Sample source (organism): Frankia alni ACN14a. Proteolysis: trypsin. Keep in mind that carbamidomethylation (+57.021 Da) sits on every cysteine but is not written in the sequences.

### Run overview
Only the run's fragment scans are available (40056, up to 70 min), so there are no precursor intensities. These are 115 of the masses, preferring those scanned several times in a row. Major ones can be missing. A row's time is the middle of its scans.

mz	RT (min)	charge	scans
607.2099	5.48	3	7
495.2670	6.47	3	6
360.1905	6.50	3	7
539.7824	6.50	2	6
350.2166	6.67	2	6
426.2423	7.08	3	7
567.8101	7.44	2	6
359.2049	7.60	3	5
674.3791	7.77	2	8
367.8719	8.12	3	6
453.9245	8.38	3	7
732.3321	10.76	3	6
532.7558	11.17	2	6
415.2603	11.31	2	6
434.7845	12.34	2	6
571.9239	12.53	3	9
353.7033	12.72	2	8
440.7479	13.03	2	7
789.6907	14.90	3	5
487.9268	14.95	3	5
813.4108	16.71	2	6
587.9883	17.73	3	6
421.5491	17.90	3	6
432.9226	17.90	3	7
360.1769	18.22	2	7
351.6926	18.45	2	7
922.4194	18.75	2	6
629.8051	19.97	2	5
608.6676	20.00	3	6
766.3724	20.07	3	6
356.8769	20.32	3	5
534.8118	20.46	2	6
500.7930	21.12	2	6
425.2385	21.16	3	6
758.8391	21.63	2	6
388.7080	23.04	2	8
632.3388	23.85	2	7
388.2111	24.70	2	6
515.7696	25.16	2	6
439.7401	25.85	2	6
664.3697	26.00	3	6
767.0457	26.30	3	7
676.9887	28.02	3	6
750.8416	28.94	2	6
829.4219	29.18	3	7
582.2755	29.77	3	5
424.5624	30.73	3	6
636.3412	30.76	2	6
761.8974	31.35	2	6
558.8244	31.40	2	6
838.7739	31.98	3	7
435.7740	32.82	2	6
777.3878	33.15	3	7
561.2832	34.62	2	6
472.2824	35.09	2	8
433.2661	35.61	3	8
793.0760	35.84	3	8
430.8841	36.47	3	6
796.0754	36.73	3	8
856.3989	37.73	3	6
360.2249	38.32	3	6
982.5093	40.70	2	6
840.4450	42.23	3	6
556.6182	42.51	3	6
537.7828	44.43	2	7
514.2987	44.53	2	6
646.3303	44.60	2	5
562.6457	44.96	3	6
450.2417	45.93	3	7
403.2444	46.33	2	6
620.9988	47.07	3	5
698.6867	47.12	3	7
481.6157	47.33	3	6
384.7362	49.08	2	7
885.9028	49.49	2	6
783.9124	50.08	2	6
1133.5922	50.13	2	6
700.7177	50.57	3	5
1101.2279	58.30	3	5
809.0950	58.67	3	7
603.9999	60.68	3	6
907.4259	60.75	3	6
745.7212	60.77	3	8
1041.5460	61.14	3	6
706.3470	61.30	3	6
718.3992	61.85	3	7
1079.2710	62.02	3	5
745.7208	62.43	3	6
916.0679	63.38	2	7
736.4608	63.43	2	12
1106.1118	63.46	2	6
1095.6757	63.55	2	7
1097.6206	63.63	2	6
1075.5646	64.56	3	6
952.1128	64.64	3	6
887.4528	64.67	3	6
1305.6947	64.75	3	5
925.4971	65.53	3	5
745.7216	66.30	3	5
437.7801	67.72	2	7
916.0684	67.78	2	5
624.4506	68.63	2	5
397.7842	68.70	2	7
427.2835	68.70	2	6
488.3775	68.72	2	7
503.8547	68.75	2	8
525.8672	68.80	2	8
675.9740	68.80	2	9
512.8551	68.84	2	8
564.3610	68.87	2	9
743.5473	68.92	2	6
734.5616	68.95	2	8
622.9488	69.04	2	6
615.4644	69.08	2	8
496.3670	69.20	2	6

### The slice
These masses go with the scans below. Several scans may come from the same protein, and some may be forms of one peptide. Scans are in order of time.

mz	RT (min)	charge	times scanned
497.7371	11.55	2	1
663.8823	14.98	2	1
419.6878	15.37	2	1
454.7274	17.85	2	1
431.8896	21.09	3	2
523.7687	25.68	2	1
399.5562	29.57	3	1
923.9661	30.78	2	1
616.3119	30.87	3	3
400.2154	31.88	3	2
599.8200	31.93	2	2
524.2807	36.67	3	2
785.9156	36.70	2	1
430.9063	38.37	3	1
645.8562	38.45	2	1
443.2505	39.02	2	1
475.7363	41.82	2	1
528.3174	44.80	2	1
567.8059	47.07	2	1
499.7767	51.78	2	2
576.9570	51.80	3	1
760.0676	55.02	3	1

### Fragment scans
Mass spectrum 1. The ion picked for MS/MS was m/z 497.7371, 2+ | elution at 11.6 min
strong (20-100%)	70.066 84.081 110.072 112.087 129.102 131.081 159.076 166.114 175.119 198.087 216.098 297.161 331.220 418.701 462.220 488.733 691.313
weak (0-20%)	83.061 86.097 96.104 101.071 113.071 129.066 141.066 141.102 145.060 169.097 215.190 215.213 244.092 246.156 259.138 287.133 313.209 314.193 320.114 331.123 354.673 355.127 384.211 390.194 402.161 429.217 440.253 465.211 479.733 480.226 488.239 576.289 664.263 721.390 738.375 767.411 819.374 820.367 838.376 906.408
Top candidate: ASGADFDRR
Estimated probability: 99%
From: Dehydrogenase (FRAAL2449, Q0RMZ8)
Fragment assignments: {"internal GA-CO": 101.071, "imm. R-NH3": 112.087, "internal GA": 129.066, "a2": 131.081, "b2-H2O": 141.066, "internal SG": 145.060, "b2": 159.076, "y1": 175.119, "b3-H2O": 198.087, "b3": 216.098, "internal GAD": 244.092, "a4": 259.138, "b4": 287.133, "y4++": 297.161, "y2-H2O": 313.209, "y2-NH3": 314.193, "internal SGAD": 331.123, "y2": 331.220, "y5++": 354.673, "y6++": 390.194, "b5": 402.161, "y7++": 418.701, "y3-NH3": 429.217, "y8++": 462.220, "prec-H2O++": 488.733, "y4-NH3": 576.289, "b7": 664.263, "y5-NH3": 691.313, "y7-NH3": 819.374, "b8": 820.367, "y8-NH3": 906.408}

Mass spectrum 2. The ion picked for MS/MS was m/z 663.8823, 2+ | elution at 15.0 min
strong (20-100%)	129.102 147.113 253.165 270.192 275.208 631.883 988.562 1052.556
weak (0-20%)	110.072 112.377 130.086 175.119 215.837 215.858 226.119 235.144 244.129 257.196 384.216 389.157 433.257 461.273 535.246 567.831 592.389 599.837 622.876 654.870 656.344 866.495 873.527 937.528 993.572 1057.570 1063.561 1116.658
Top candidate: LRPGPVM[Oxidation]VADKK
Estimated probability: 99%
From: NADH-quinone oxidoreductase subunit D (nuoD, Q0RRW5)
Fragment assignments: {"y1-H2O": 129.102, "y1-NH3": 130.086, "y1": 147.113, "b2-NH3": 253.165, "y2-H2O": 257.196, "b2": 270.192, "y2": 275.208, "b7++": 384.216, "y4": 461.273, "prec-CH4SO++": 631.883, "prec-H2O++": 654.870, "b8": 866.495, "b9-CH4SO": 873.527, "b9": 937.528, "b10-CH4SO": 988.562, "y10-CH4SO": 993.572, "b10": 1052.556, "y10": 1057.570, "b11-CH4SO": 1116.658}

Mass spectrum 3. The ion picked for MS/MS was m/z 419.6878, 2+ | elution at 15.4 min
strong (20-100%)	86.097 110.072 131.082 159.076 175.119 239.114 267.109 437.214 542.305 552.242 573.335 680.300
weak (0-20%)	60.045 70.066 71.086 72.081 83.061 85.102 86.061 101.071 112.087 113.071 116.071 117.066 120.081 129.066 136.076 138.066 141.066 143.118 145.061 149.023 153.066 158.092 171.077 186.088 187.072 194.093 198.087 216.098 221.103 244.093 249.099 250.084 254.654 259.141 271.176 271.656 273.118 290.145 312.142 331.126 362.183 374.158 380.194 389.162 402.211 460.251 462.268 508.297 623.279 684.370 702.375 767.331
Against scan 1, the neutral mass is about 156.10 Da lighter. Shared peaks include that scan's b2, b3 and y1. Moved by the same mass, divided by the ion's charge: scan 1's y6++ to 312.142 (y5++ here).
Top candidate: ASGADFDR
Estimated probability: 99%
From: Dehydrogenase (FRAAL2449, Q0RMZ8)
Fragment assignments: {"imm. S": 60.045, "internal GA-CO": 101.071, "imm. R-NH3": 112.087, "internal SG-CO": 117.066, "imm. F": 120.081, "internal GA": 129.066, "a2": 131.082, "b2-H2O": 141.066, "internal SG": 145.061, "y1-NH3": 158.092, "b2": 159.076, "y1": 175.119, "internal AD": 187.072, "b3-H2O": 198.087, "b3": 216.098, "internal GAD": 244.093, "y2-NH3": 273.118, "y2": 290.145, "y5++": 312.142, "internal SGAD": 331.126, "y3": 437.214, "y4": 552.242, "y5": 623.279, "y6": 680.300, "y7": 767.331}
Probably mixed in: HEIGIDR [z=2] - b2 267.109, b3 380.194, y4 460.251, y5 573.335, y6 702.375

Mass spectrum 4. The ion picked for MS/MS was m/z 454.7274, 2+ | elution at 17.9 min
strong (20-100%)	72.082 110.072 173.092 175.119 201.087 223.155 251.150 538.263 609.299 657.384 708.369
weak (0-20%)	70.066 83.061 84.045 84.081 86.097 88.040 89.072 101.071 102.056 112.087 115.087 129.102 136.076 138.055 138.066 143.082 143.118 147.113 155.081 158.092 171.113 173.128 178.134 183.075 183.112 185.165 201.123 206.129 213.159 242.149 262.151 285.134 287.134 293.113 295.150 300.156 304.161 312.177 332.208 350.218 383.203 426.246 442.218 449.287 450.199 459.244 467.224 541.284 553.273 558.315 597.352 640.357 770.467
Top candidate: AEVAAYER
Estimated probability: 99%
From: Dehydrogenase (FRAAL2449, Q0RMZ8)
Fragment assignments: {"imm. V": 72.082, "imm. E-H2O": 84.045, "imm. E": 102.056, "imm. R-NH3": 112.087, "imm. Y": 136.076, "y1-NH3": 158.092, "a2": 173.092, "y1": 175.119, "b2-H2O": 183.075, "b2": 201.087, "internal VAA": 242.149, "y2-NH3": 287.134, "b3": 300.156, "y2": 304.161, "y3-NH3": 450.199, "y3": 467.224, "y4": 538.263, "y5": 609.299, "y6": 708.369}
Probably mixed in: HIVVFHR [z=2] - b2 251.150, y2 312.177, b3 350.218, b4 449.287, y3 459.244, y4 558.315, y5 657.384, y6 770.467

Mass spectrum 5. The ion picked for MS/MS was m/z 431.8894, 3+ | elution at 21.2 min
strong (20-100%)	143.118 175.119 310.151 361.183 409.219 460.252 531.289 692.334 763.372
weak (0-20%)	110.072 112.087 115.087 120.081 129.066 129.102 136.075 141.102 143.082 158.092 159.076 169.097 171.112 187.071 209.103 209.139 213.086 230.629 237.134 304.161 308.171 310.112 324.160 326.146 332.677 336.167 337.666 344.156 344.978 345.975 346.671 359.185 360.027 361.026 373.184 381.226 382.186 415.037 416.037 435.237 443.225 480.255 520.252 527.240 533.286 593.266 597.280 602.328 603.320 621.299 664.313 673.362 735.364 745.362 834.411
Top candidate: TAHVPDAAAVGER
Estimated probability: 99%
From: Dehydrogenase (FRAAL2449, Q0RMZ8)
Fragment assignments: {"imm. H": 110.072, "imm. R-NH3": 112.087, "internal AA-CO": 115.087, "internal AA": 143.082, "internal AV-CO": 143.118, "y1-NH3": 158.092, "internal DA-CO": 159.076, "internal AV": 171.112, "y1": 175.119, "internal DA": 187.071, "internal AH": 209.103, "internal HV-CO": 209.139, "internal PD": 213.086, "y4++": 230.629, "internal HV": 237.134, "y2": 304.161, "internal AHV": 308.171, "b3": 310.151, "b7-H2O++": 337.666, "y3-NH3": 344.156, "b7++": 346.671, "y3": 361.183, "b8-H2O++": 373.184, "a4": 381.226, "b8++": 382.186, "b4": 409.219, "y9++": 443.225, "y4": 460.252, "y5": 531.289, "y6": 602.328, "b6": 621.299, "y7": 673.362, "b7": 692.334, "b8-H2O": 745.362, "b8": 763.372, "b9": 834.411}

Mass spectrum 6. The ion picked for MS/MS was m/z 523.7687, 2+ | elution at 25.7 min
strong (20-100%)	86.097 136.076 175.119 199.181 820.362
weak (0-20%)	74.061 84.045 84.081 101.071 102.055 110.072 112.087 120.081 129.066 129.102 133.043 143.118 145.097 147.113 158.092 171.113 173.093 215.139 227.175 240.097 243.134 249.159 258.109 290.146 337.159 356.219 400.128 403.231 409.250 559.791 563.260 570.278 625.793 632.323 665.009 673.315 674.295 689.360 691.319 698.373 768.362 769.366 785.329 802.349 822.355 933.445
Top candidate: IIEQCLDR
Estimated probability: 99%
From: NADH-quinone oxidoreductase subunit D (nuoD, Q0RRW5)
Fragment assignments: {"imm. E-H2O": 84.045, "imm. L/I": 86.097, "imm. Q": 101.071, "imm. E": 102.055, "imm. R-NH3": 112.087, "imm. C(cam)": 133.043, "y1-NH3": 158.092, "y1": 175.119, "a2": 199.181, "internal IE-CO": 215.139, "b2": 227.175, "internal EQ-H2O": 240.097, "internal IE": 243.134, "internal EQ": 258.109, "y2": 290.146, "y5-H2O++": 337.159, "b3": 356.219, "y3": 403.231, "y4": 563.260, "y5-H2O": 673.315, "y5-NH3": 674.295, "y5": 691.319, "y6-H2O": 802.349, "y6": 820.362, "y7": 933.445}

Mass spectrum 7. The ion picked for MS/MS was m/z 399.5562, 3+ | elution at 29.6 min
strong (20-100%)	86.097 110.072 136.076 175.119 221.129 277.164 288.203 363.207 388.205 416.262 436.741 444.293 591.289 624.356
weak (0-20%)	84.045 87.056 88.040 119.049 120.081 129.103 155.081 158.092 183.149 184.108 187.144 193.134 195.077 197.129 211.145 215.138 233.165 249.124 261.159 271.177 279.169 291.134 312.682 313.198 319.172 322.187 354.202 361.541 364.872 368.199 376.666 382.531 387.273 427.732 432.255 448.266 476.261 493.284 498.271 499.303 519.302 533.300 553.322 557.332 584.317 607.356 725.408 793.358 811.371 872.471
Top candidate: NPLFTAHQIR
Estimated probability: 99%
From: Dehydrogenase (FRAAL2449, Q0RMZ8)
Fragment assignments: {"imm. Q-NH3": 84.045, "imm. L/I": 86.097, "a1": 87.056, "imm. H": 110.072, "imm. F": 120.081, "y1-NH3": 158.092, "y1": 175.119, "internal PL-CO": 183.149, "a2": 184.108, "b2-NH3": 195.077, "internal PL": 211.145, "internal FT-CO": 221.129, "internal LF-CO": 233.165, "internal FT": 249.124, "internal LF": 261.159, "y2-NH3": 271.177, "y4++": 277.164, "y2": 288.203, "y5++": 312.682, "y6-H2O++": 354.202, "y9+++": 361.541, "y6++": 363.207, "y3": 416.262, "y7-H2O++": 427.732, "y7++": 436.741, "y8++": 493.284, "y9-NH3++": 533.300, "y4": 553.322, "y5": 624.356, "y6": 725.408, "y7": 872.471}
Probably mixed in: RVGYDYGVIR [z=3] - b3 313.198, y3 387.273, y4 444.293, b4 476.261, b5 591.289, y5 607.356, b7 811.371

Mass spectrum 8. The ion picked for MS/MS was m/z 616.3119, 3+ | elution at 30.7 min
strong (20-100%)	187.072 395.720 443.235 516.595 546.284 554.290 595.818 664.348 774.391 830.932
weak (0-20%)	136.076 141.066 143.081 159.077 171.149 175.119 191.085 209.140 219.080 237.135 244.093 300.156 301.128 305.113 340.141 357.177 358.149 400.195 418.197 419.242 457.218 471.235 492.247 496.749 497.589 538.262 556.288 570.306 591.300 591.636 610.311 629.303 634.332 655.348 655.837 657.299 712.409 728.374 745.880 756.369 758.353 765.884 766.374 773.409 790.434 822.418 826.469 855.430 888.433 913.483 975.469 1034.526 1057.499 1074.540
Top candidate: GELGYHVVSDGGTRPFR
Estimated probability: 99%
From: NADH-quinone oxidoreductase subunit D (nuoD, Q0RRW5)
Fragment assignments: {"imm. Y": 136.076, "a2": 159.077, "y1": 175.119, "b2": 187.072, "internal HV-CO": 209.140, "internal HV": 237.135, "b3": 300.156, "internal YH": 301.128, "b4": 357.177, "internal GYH": 358.149, "y7++": 395.720, "internal YHV": 400.195, "y3": 419.242, "internal GYHV": 457.218, "internal LGYH": 471.235, "y9++": 496.749, "y14+++": 516.595, "y10++": 546.284, "y15+++": 554.290, "y11++": 595.818, "prec-H2O+++": 610.311, "a6": 629.303, "y12-H2O++": 655.348, "y12-NH3++": 655.837, "b6": 657.299, "y12++": 664.348, "a7": 728.374, "y13++": 745.880, "b7": 756.369, "y14-NH3++": 765.884, "y7-NH3": 773.409, "y14++": 774.391, "y7": 790.434, "y15-NH3++": 822.418, "y15++": 830.932, "b8": 855.430, "y8-NH3": 888.433, "y9-NH3": 975.469, "b10": 1057.499, "y10-NH3": 1074.540}

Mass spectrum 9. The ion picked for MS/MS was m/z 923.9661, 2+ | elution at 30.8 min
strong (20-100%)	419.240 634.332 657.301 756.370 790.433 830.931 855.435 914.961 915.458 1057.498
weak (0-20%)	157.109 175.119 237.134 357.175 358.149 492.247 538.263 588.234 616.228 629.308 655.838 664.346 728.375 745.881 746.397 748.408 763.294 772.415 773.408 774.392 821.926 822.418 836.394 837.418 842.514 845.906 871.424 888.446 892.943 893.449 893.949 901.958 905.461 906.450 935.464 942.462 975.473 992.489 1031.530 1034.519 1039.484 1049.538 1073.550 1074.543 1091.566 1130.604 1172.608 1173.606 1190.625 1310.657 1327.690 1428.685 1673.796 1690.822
Same neutral mass as scan 8, at another charge and at about the same time. The peaks in common include that scan's b10, y1, y3, y7, y12++, y13++, y14++ and y15++.
Top candidate: GELGYHVVSDGGTRPFR
Estimated probability: 99%
From: NADH-quinone oxidoreductase subunit D (nuoD, Q0RRW5)
Fragment assignments: {"y1-H2O": 157.109, "y1": 175.119, "internal HV": 237.134, "b4": 357.175, "internal GYH": 358.149, "y3": 419.240, "a6": 629.308, "y12-NH3++": 655.838, "b6": 657.301, "y12++": 664.346, "a7": 728.375, "y13++": 745.881, "b7": 756.370, "y7-H2O": 772.415, "y7-NH3": 773.408, "y14++": 774.392, "y7": 790.433, "y15-H2O++": 821.926, "y15-NH3++": 822.418, "y15++": 830.931, "b8-H2O": 837.418, "b8": 855.435, "y8": 905.461, "prec-H2O++": 914.961, "prec-NH3++": 915.458, "b9": 942.462, "y9-NH3": 975.473, "y9": 992.489, "b10-H2O": 1039.484, "b10": 1057.498, "y10-H2O": 1073.550, "y10-NH3": 1074.543, "y10": 1091.566, "y11-H2O": 1172.608, "y11-NH3": 1173.606, "y11": 1190.625, "y12-NH3": 1310.657, "y12": 1327.690, "b14": 1428.685}

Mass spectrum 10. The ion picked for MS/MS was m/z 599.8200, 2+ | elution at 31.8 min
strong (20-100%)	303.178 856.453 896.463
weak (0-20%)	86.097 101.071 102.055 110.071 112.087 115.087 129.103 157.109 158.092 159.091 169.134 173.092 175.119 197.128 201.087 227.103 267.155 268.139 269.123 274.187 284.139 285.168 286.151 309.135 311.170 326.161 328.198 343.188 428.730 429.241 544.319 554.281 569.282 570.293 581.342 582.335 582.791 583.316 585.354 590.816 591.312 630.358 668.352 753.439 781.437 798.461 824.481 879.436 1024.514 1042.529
Top candidate: WRPEVLDQR
Estimated probability: 99%
From: Dehydrogenase (FRAAL2449, Q0RMZ8)
Fragment assignments: {"imm. L/I": 86.097, "imm. Q": 101.071, "imm. E": 102.055, "imm. R-NH3": 112.087, "y1-H2O": 157.109, "y1-NH3": 158.092, "imm. W": 159.091, "y1": 175.119, "internal PE": 227.103, "y2-H2O": 285.168, "y2-NH3": 286.151, "y2": 303.178, "b2-NH3": 326.161, "b2": 343.188, "y7++": 428.730, "internal PEVLD": 554.281, "b4": 569.282, "prec-H2O++": 590.816, "prec-NH3++": 591.312, "y5": 630.358, "b5": 668.352, "a6": 753.439, "b6": 781.437, "y7": 856.453, "b7-NH3": 879.436, "b7": 896.463, "b8": 1024.514}

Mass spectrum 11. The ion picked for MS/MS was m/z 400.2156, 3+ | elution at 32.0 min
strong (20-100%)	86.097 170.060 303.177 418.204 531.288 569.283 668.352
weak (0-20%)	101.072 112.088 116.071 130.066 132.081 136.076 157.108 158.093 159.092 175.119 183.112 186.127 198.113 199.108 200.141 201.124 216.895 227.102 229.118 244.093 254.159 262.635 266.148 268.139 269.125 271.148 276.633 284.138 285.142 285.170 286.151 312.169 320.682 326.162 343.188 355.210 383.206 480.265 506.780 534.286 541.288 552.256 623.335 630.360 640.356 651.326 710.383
The same neutral mass as scan 10, in a different charge state and at about the same time. The peaks in common include that scan's b2, b4, b5, y1, y2 and y5.
Top candidate: WRPEVLDQR
Estimated probability: 99%
From: Dehydrogenase (FRAAL2449, Q0RMZ8)
Fragment assignments: {"imm. L/I": 86.097, "imm. Q": 101.072, "imm. R-NH3": 112.088, "y1-H2O": 157.108, "y1-NH3": 158.093, "imm. W": 159.092, "y1": 175.119, "internal PE-CO": 199.108, "internal EV-CO": 201.124, "internal PE": 227.102, "internal EV": 229.118, "internal DQ": 244.093, "internal RP": 254.159, "y4++": 266.148, "b4-NH3++": 276.633, "b4++": 285.142, "y2-H2O": 285.170, "y2-NH3": 286.151, "y2": 303.177, "b2-NH3": 326.162, "b2": 343.188, "internal RPE": 383.206, "y3": 418.204, "y8++": 506.780, "y4": 531.288, "a4": 541.288, "b4-NH3": 552.256, "b4": 569.283, "y5": 630.360, "a5": 640.356, "b5-NH3": 651.326, "b5": 668.352}

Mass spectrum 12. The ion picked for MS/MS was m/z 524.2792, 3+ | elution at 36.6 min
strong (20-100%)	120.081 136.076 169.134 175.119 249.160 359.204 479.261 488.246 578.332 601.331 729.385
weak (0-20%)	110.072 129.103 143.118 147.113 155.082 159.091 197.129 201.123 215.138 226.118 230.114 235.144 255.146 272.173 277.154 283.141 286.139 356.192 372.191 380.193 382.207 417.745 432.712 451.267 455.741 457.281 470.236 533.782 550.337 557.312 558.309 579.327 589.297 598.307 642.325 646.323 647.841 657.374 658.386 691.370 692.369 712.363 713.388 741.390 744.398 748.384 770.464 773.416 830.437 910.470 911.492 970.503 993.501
Top candidate: VPPGQVYTQIESPR
Estimated probability: 99%
From: NADH-quinone oxidoreductase subunit D (nuoD, Q0RRW5)
Fragment assignments: {"imm. Y": 136.076, "internal PG": 155.082, "a2": 169.134, "y1": 175.119, "b2": 197.129, "internal TQ": 230.114, "y2-NH3": 255.146, "y2": 272.173, "internal PGQ": 283.141, "y6-H2O++": 356.192, "y3": 359.204, "internal PPGQ": 380.193, "internal PGQV": 382.207, "a5": 451.267, "y4-H2O": 470.236, "b5": 479.261, "y4": 488.246, "a6": 550.337, "b6": 578.332, "y5": 601.331, "internal PPGQVY": 642.325, "internal PGQVYT": 646.323, "y6-NH3": 712.363, "y6": 729.385, "b7": 741.390, "y7": 830.437, "b9": 970.503, "y8": 993.501}

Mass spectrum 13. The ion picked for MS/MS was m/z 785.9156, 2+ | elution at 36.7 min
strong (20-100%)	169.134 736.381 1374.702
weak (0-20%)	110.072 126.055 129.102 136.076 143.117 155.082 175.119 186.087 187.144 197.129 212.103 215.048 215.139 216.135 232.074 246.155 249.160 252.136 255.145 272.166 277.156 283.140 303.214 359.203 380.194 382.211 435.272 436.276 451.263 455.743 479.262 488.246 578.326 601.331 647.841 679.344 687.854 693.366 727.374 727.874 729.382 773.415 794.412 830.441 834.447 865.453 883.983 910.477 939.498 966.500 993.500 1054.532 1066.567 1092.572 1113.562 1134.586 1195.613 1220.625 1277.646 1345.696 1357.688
The same neutral mass as scan 12, at another charge and at about the same time. Shared peaks include scan 12's b6, y1, y3, y4, y5, y6, y7 and y8.
Top candidate: VPPGQVYTQIESPR
Estimated probability: 99%
From: NADH-quinone oxidoreductase subunit D (nuoD, Q0RRW5)
Fragment assignments: {"imm. Y": 136.076, "internal PG": 155.082, "a2": 169.134, "y1": 175.119, "internal GQ": 186.087, "b2": 197.129, "internal PPG": 252.136, "y2-NH3": 255.145, "internal PGQ": 283.140, "y3": 359.203, "internal PPGQ": 380.194, "internal PGQV": 382.211, "b5": 479.262, "y4": 488.246, "b6": 578.326, "y5": 601.331, "y12-NH3++": 679.344, "y12++": 687.854, "y13-H2O++": 727.374, "y13-NH3++": 727.874, "y6": 729.382, "y13++": 736.381, "y7": 830.441, "y8": 993.500, "y9": 1092.572, "y10": 1220.625, "y11": 1277.646, "y12": 1374.702}
Probably mixed in: ACYQSWSKPNPATATNAGYLR [z=3] - b2 232.074, y3 451.263, y6 693.366, y7 794.412, y8 865.453, y9 966.500, y11 1134.586

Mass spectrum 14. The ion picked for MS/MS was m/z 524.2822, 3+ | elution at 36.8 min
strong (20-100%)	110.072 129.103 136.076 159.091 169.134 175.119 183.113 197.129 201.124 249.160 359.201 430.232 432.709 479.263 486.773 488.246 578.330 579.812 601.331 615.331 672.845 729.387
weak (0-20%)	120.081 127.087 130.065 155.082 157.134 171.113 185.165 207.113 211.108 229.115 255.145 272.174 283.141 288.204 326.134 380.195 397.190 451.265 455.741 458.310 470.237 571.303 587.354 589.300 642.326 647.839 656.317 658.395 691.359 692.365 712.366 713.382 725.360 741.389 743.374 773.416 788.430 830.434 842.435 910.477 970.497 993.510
Same neutral mass as scan 13, in a different charge state and at about the same time. Recurring here: that scan's b6, y1, y3, y4, y5, y6, y7 and y8.
Top candidate: VPPGQVYTQIESPR
Estimated probability: 90%
From: NADH-quinone oxidoreductase subunit D (nuoD, Q0RRW5)
Fragment assignments: {"internal PG-CO": 127.087, "imm. Y": 136.076, "internal PG": 155.082, "a2": 169.134, "y1": 175.119, "b2": 197.129, "y2-NH3": 255.145, "y2": 272.174, "internal PGQ": 283.141, "y3": 359.201, "internal PPGQ": 380.195, "a5": 451.265, "y4-H2O": 470.237, "b5": 479.263, "y4": 488.246, "b6": 578.330, "y5": 601.331, "internal PPGQVY": 642.326, "y6-NH3": 712.366, "y6": 729.387, "b7": 741.389, "y7": 830.434, "b8": 842.435, "b9": 970.497, "y8": 993.510}

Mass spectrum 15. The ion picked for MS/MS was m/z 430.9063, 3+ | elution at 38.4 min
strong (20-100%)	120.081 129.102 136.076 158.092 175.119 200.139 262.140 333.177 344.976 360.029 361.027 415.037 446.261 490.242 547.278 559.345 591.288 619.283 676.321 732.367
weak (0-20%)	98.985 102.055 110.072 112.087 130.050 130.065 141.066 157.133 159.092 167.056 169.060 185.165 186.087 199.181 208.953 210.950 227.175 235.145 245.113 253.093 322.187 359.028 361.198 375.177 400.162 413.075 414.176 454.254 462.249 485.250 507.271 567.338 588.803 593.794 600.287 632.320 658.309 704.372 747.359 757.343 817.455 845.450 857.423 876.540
Top candidate: RFGEEIILAKD
Estimated probability: 99%
From: Dehydrogenase (FRAAL2449, Q0RMZ8)
Fragment assignments: {"imm. E": 102.055, "imm. R-NH3": 112.087, "imm. F": 120.081, "y2-NH3": 245.113, "y2": 262.140, "y3": 333.177, "b3": 361.198, "y4": 446.261, "a4": 462.249, "b4": 490.242, "y5": 559.345, "a5": 591.288, "b5": 619.283, "a6": 704.372, "b6": 732.367, "a7": 817.455, "b7": 845.450}

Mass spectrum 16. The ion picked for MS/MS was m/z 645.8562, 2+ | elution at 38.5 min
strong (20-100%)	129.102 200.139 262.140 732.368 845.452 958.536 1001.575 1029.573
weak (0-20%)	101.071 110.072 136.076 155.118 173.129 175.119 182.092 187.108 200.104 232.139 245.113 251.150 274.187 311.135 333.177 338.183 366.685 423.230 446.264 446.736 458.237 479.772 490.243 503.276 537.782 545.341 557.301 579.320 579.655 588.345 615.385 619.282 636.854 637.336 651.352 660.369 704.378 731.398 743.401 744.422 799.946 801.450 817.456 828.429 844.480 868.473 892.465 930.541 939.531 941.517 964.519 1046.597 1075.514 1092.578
Same neutral mass as scan 15, at another charge and at about the same time. The peaks in common include that scan's b4, b5, b6, b7, y2, y3 and y4.
Top candidate: RFGEEIILAKD
Estimated probability: 99%
From: Dehydrogenase (FRAAL2449, Q0RMZ8)
Fragment assignments: {"internal AK": 200.139, "y2-NH3": 245.113, "y2": 262.140, "y3": 333.177, "b6++": 366.685, "b7++": 423.230, "y4": 446.264, "b8++": 479.772, "b4": 490.243, "b5": 619.282, "prec-H2O++": 636.854, "a6": 704.378, "b6": 732.368, "a7": 817.456, "b7-NH3": 828.429, "b7": 845.452, "a8": 930.541, "b8-NH3": 941.517, "b8": 958.536, "a9": 1001.575, "b9": 1029.573}

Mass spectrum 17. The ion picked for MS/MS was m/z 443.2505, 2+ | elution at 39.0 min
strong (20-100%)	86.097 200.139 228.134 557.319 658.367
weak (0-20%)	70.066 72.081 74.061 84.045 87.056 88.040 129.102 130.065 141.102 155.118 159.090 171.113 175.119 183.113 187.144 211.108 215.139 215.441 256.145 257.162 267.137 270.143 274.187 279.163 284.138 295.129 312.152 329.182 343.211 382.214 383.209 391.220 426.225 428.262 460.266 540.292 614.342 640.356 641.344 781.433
Top candidate: NITPWVR
Estimated probability: 99%
From: Dehydrogenase (FRAAL2449, Q0RMZ8)
Fragment assignments: {"imm. P": 70.066, "imm. V": 72.081, "imm. T": 74.061, "imm. L/I": 86.097, "a1": 87.056, "imm. W": 159.090, "y1": 175.119, "internal IT-CO": 187.144, "a2": 200.139, "b2-NH3": 211.108, "internal IT": 215.139, "b2": 228.134, "internal PW-CO": 256.145, "y2-NH3": 257.162, "y2": 274.187, "y4++": 279.163, "internal PW": 284.138, "b3-NH3": 312.152, "b3": 329.182, "internal PWV": 383.209, "y3": 460.266, "y4-NH3": 540.292, "y4": 557.319, "y5-H2O": 640.356, "y5-NH3": 641.344, "y5": 658.367}

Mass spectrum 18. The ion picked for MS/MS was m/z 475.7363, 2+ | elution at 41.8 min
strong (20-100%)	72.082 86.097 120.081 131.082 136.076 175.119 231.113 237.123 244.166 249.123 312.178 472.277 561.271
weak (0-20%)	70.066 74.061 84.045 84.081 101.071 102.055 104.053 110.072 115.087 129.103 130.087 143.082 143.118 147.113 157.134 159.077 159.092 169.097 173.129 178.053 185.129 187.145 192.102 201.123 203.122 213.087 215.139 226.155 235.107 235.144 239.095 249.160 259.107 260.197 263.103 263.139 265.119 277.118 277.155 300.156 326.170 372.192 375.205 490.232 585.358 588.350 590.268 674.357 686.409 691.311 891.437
Top candidate: EFLADMPK
Estimated probability: 99%
From: NADH-quinone oxidoreductase subunit D (nuoD, Q0RRW5)
Fragment assignments: {"imm. P": 70.066, "imm. E-H2O": 84.045, "imm. K-NH3": 84.081, "imm. L/I": 86.097, "a1": 102.055, "imm. M": 104.053, "imm. F": 120.081, "y1-H2O": 129.103, "y1-NH3": 130.087, "y1": 147.113, "y2-H2O": 226.155, "y2": 244.166, "a2": 249.123, "b2-H2O": 259.107, "b2": 277.118, "internal LAD": 300.156, "b3-H2O": 372.192, "y3": 375.205, "y4": 490.232, "y5": 561.271, "y6": 674.357}

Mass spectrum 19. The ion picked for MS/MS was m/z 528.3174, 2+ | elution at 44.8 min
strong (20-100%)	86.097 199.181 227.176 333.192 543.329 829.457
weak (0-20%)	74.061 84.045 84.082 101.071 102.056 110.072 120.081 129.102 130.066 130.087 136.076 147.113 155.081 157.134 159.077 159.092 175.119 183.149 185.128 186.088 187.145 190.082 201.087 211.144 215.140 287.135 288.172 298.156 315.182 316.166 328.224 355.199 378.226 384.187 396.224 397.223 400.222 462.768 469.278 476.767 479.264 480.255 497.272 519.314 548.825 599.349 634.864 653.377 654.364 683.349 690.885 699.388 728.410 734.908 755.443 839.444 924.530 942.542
Top candidate: LLTGQPIWK
Estimated probability: 99%
From: NADH-quinone oxidoreductase subunit D (nuoD, Q0RRW5)
Fragment assignments: {"imm. T": 74.061, "imm. Q-NH3": 84.045, "imm. K-NH3": 84.082, "imm. L/I": 86.097, "imm. Q": 101.071, "y1-H2O": 129.102, "y1-NH3": 130.087, "y1": 147.113, "internal TG": 159.077, "imm. W": 159.092, "internal PI-CO": 183.149, "internal GQ": 186.088, "internal LT-CO": 187.145, "a2": 199.181, "internal PI": 211.144, "internal LT": 215.140, "b2": 227.176, "internal TGQ": 287.135, "y2-H2O": 315.182, "y2-NH3": 316.166, "b3": 328.224, "y2": 333.192, "internal TGQP": 384.187, "internal GQPI": 396.224, "internal PIW": 397.223, "internal LTGQ": 400.222, "y8-H2O++": 462.768, "prec-H2O++": 519.314, "y4": 543.329, "y5-NH3": 654.364, "y6": 728.410, "y7": 829.457, "y8-H2O": 924.530, "y8": 942.542}

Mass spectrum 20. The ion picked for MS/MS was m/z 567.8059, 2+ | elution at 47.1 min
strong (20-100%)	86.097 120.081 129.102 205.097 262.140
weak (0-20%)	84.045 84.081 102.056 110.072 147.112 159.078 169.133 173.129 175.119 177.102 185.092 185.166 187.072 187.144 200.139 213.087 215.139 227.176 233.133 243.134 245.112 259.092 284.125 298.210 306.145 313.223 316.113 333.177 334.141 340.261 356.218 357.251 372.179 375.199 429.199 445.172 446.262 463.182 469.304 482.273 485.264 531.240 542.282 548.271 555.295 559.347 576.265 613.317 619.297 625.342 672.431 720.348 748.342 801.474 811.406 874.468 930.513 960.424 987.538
Relative to scan 15, the neutral mass is about 156.10 Da lighter. Shared peaks include that scan's y2, y3, y4 and y5. Moved by the same mass: scan 15's b3 to 205.097 (b2 here), b4 to 334.141 (b3 here), b5 to 463.182 (b4 here), b6 to 576.265 (b5 here).
Top candidate: FGEEIILAKD
Estimated probability: 99%
From: Dehydrogenase (FRAAL2449, Q0RMZ8)
Fragment assignments: {"imm. E-H2O": 84.045, "imm. K-NH3": 84.081, "imm. L/I": 86.097, "imm. E": 102.056, "imm. F": 120.081, "internal GE-CO": 159.078, "a2": 177.102, "internal GE": 187.072, "internal AK": 200.139, "b2": 205.097, "internal EI-CO": 215.139, "internal II": 227.176, "internal EI": 243.134, "y2-NH3": 245.112, "internal EE": 259.092, "y2": 262.140, "internal ILA": 298.210, "a3": 306.145, "internal LAK": 313.223, "internal GEE": 316.113, "y3": 333.177, "b3": 334.141, "internal IIL": 340.261, "internal EII": 356.218, "internal EEI": 372.179, "internal GEEI": 429.199, "b4-H2O": 445.172, "y4": 446.262, "b4": 463.182, "internal EIIL": 469.304, "y9-H2O++": 485.264, "a5": 548.271, "y5": 559.347, "b5": 576.265, "y6": 672.431, "y7": 801.474, "y8": 930.513, "y9": 987.538}

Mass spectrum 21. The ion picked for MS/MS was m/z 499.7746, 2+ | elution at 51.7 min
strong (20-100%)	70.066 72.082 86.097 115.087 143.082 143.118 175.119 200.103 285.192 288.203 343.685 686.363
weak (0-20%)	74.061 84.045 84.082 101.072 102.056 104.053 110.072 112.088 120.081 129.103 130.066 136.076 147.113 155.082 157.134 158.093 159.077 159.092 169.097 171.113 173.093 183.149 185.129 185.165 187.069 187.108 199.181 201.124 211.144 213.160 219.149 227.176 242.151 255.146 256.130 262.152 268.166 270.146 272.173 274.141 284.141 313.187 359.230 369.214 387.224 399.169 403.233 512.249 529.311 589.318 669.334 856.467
Top candidate: AAGLPWDLR
Estimated probability: 99%
From: NADH-quinone oxidoreductase subunit D (nuoD, Q0RRW5)
Fragment assignments: {"imm. P": 70.066, "imm. L/I": 86.097, "imm. R-NH3": 112.088, "a2": 115.087, "b2": 143.082, "internal GL-CO": 143.118, "y1-NH3": 158.093, "imm. W": 159.092, "internal GL": 171.113, "y1": 175.119, "internal LP-CO": 183.149, "b3": 200.103, "internal LP": 211.144, "internal AGL": 242.151, "internal GLP": 268.166, "internal PW": 284.141, "a4": 285.192, "y2": 288.203, "b4": 313.187, "y5++": 343.685, "internal PWD": 399.169, "y3": 403.233, "internal LPWD": 512.249, "y5-NH3": 669.334, "y5": 686.363, "y7": 856.467}

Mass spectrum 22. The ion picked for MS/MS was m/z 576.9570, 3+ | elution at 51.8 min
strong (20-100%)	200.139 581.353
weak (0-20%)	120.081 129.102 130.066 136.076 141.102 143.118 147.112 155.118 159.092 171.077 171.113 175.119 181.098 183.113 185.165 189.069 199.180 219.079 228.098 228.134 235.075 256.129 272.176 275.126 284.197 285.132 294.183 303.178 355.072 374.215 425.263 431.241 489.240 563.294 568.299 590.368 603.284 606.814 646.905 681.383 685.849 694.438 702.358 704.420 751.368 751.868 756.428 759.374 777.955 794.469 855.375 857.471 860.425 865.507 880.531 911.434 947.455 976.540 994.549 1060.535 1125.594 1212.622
Top candidate: NIMGTSMEALIHHFK
Estimated probability: 99%
From: NADH-quinone oxidoreductase subunit D (nuoD, Q0RRW5)
Fragment assignments: {"imm. F": 120.081, "y1-H2O": 129.102, "y1": 147.112, "internal MG": 189.069, "a2": 200.139, "internal SM": 219.079, "b2": 228.134, "internal HH": 275.126, "y2": 294.183, "y3": 431.241, "y9++": 563.294, "y4": 568.299, "y10++": 606.814, "y5": 681.383, "y12++": 685.849, "y13++": 751.368, "y13++ isotope": 751.868, "y6": 794.469, "y7": 865.507, "y8-H2O": 976.540, "y8": 994.549, "y9": 1125.594, "y10": 1212.622}
Probably mixed in: AVLLTTALSTGVNDAGAR [z=3] - b2 171.113, y1 175.119, b3 284.197, y3 303.178, y4 374.215, y5 489.240, y6 603.284, y7 702.358, y8 759.374, y9 860.425, y10 947.455, y11 1060.535

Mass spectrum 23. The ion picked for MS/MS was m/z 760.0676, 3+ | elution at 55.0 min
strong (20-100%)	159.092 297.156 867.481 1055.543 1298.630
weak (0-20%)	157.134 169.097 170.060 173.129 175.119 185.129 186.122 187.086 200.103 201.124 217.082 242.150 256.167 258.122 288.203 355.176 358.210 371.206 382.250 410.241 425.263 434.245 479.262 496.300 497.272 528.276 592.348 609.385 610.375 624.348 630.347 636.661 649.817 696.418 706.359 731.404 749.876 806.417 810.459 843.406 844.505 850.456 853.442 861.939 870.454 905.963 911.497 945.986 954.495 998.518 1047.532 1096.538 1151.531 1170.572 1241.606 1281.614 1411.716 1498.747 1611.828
Top candidate: IAWPAQLSIGADGMGNSLAHIR
Estimated probability: 90%
From: NADH-quinone oxidoreductase subunit D (nuoD, Q0RRW5)
Fragment assignments: {"a2": 157.134, "imm. W": 159.092, "internal PA": 169.097, "internal LS-CO": 173.129, "y1": 175.119, "b2": 185.129, "internal AQ": 200.103, "internal LS": 201.124, "internal QL": 242.150, "internal AW": 258.122, "y2": 288.203, "internal PAQ": 297.156, "internal AWP": 355.176, "b3": 371.206, "internal PAQL": 410.241, "y3": 425.263, "y8++": 434.245, "y4": 496.300, "internal PAQLS": 497.272, "y10++": 528.276, "y5": 609.385, "y19+++": 636.661, "y13++": 649.817, "y6": 696.418, "y14++": 706.359, "y15++": 749.876, "y16++": 806.417, "y7": 810.459, "b8-NH3": 850.456, "y17-NH3++": 861.939, "b8": 867.481, "y17++": 870.454, "y18++": 905.963, "y19-NH3++": 945.986, "y19++": 954.495, "y9": 998.518, "y20++": 1047.532, "y10": 1055.543, "y11": 1170.572, "y12": 1241.606, "y13-NH3": 1281.614, "y13": 1298.630, "b14": 1411.716, "y15": 1498.747, "y16": 1611.828}

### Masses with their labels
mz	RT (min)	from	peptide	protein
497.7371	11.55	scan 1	ASGADFDRR	Dehydrogenase (Q0RMZ8)
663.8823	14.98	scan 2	LRPGPVM[Oxidation]VADKK	nuoD
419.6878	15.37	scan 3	ASGADFDR	Dehydrogenase (Q0RMZ8)
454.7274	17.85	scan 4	AEVAAYER	Dehydrogenase (Q0RMZ8)
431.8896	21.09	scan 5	TAHVPDAAAVGER	Dehydrogenase (Q0RMZ8)
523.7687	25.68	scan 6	IIEQCLDR	nuoD
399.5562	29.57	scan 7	NPLFTAHQIR	Dehydrogenase (Q0RMZ8)
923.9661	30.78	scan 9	GELGYHVVSDGGTRPFR	nuoD
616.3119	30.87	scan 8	GELGYHVVSDGGTRPFR	nuoD
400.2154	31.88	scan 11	WRPEVLDQR	Dehydrogenase (Q0RMZ8)
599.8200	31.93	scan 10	WRPEVLDQR	Dehydrogenase (Q0RMZ8)
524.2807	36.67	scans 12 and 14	VPPGQVYTQIESPR	nuoD
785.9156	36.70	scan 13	VPPGQVYTQIESPR	nuoD
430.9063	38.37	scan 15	RFGEEIILAKD	Dehydrogenase (Q0RMZ8)
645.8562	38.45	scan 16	RFGEEIILAKD	Dehydrogenase (Q0RMZ8)
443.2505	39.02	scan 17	NITPWVR	Dehydrogenase (Q0RMZ8)
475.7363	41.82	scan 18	EFLADMPK	nuoD
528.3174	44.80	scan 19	LLTGQPIWK	nuoD
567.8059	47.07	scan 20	FGEEIILAKD	Dehydrogenase (Q0RMZ8)
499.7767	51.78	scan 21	AAGLPWDLR	nuoD
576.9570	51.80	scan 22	NIMGTSMEALIHHFK	nuoD
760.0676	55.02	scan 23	IAWPAQLSIGADGMGNSLAHIR	nuoD

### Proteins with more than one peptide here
- Scans 1, 3, 4, 5, 7, 10, 11, 15, 16, 17 and 20: 9 peptides of Dehydrogenase (FRAAL2449, Q0RMZ8). These scans cover residues 14-29, 89-98, 123-131, 212-224, 266-273 and 297-307 of its 307 residues.
- Scans 2, 6, 8, 9, 12, 13, 14, 18, 19, 21, 22 and 23: 9 peptides of NADH-quinone oxidoreductase subunit D (nuoD, Q0RRW5). These scans cover residues 237-244, 252-260, 286-294, 334-390 and 398-428 of its 470 residues.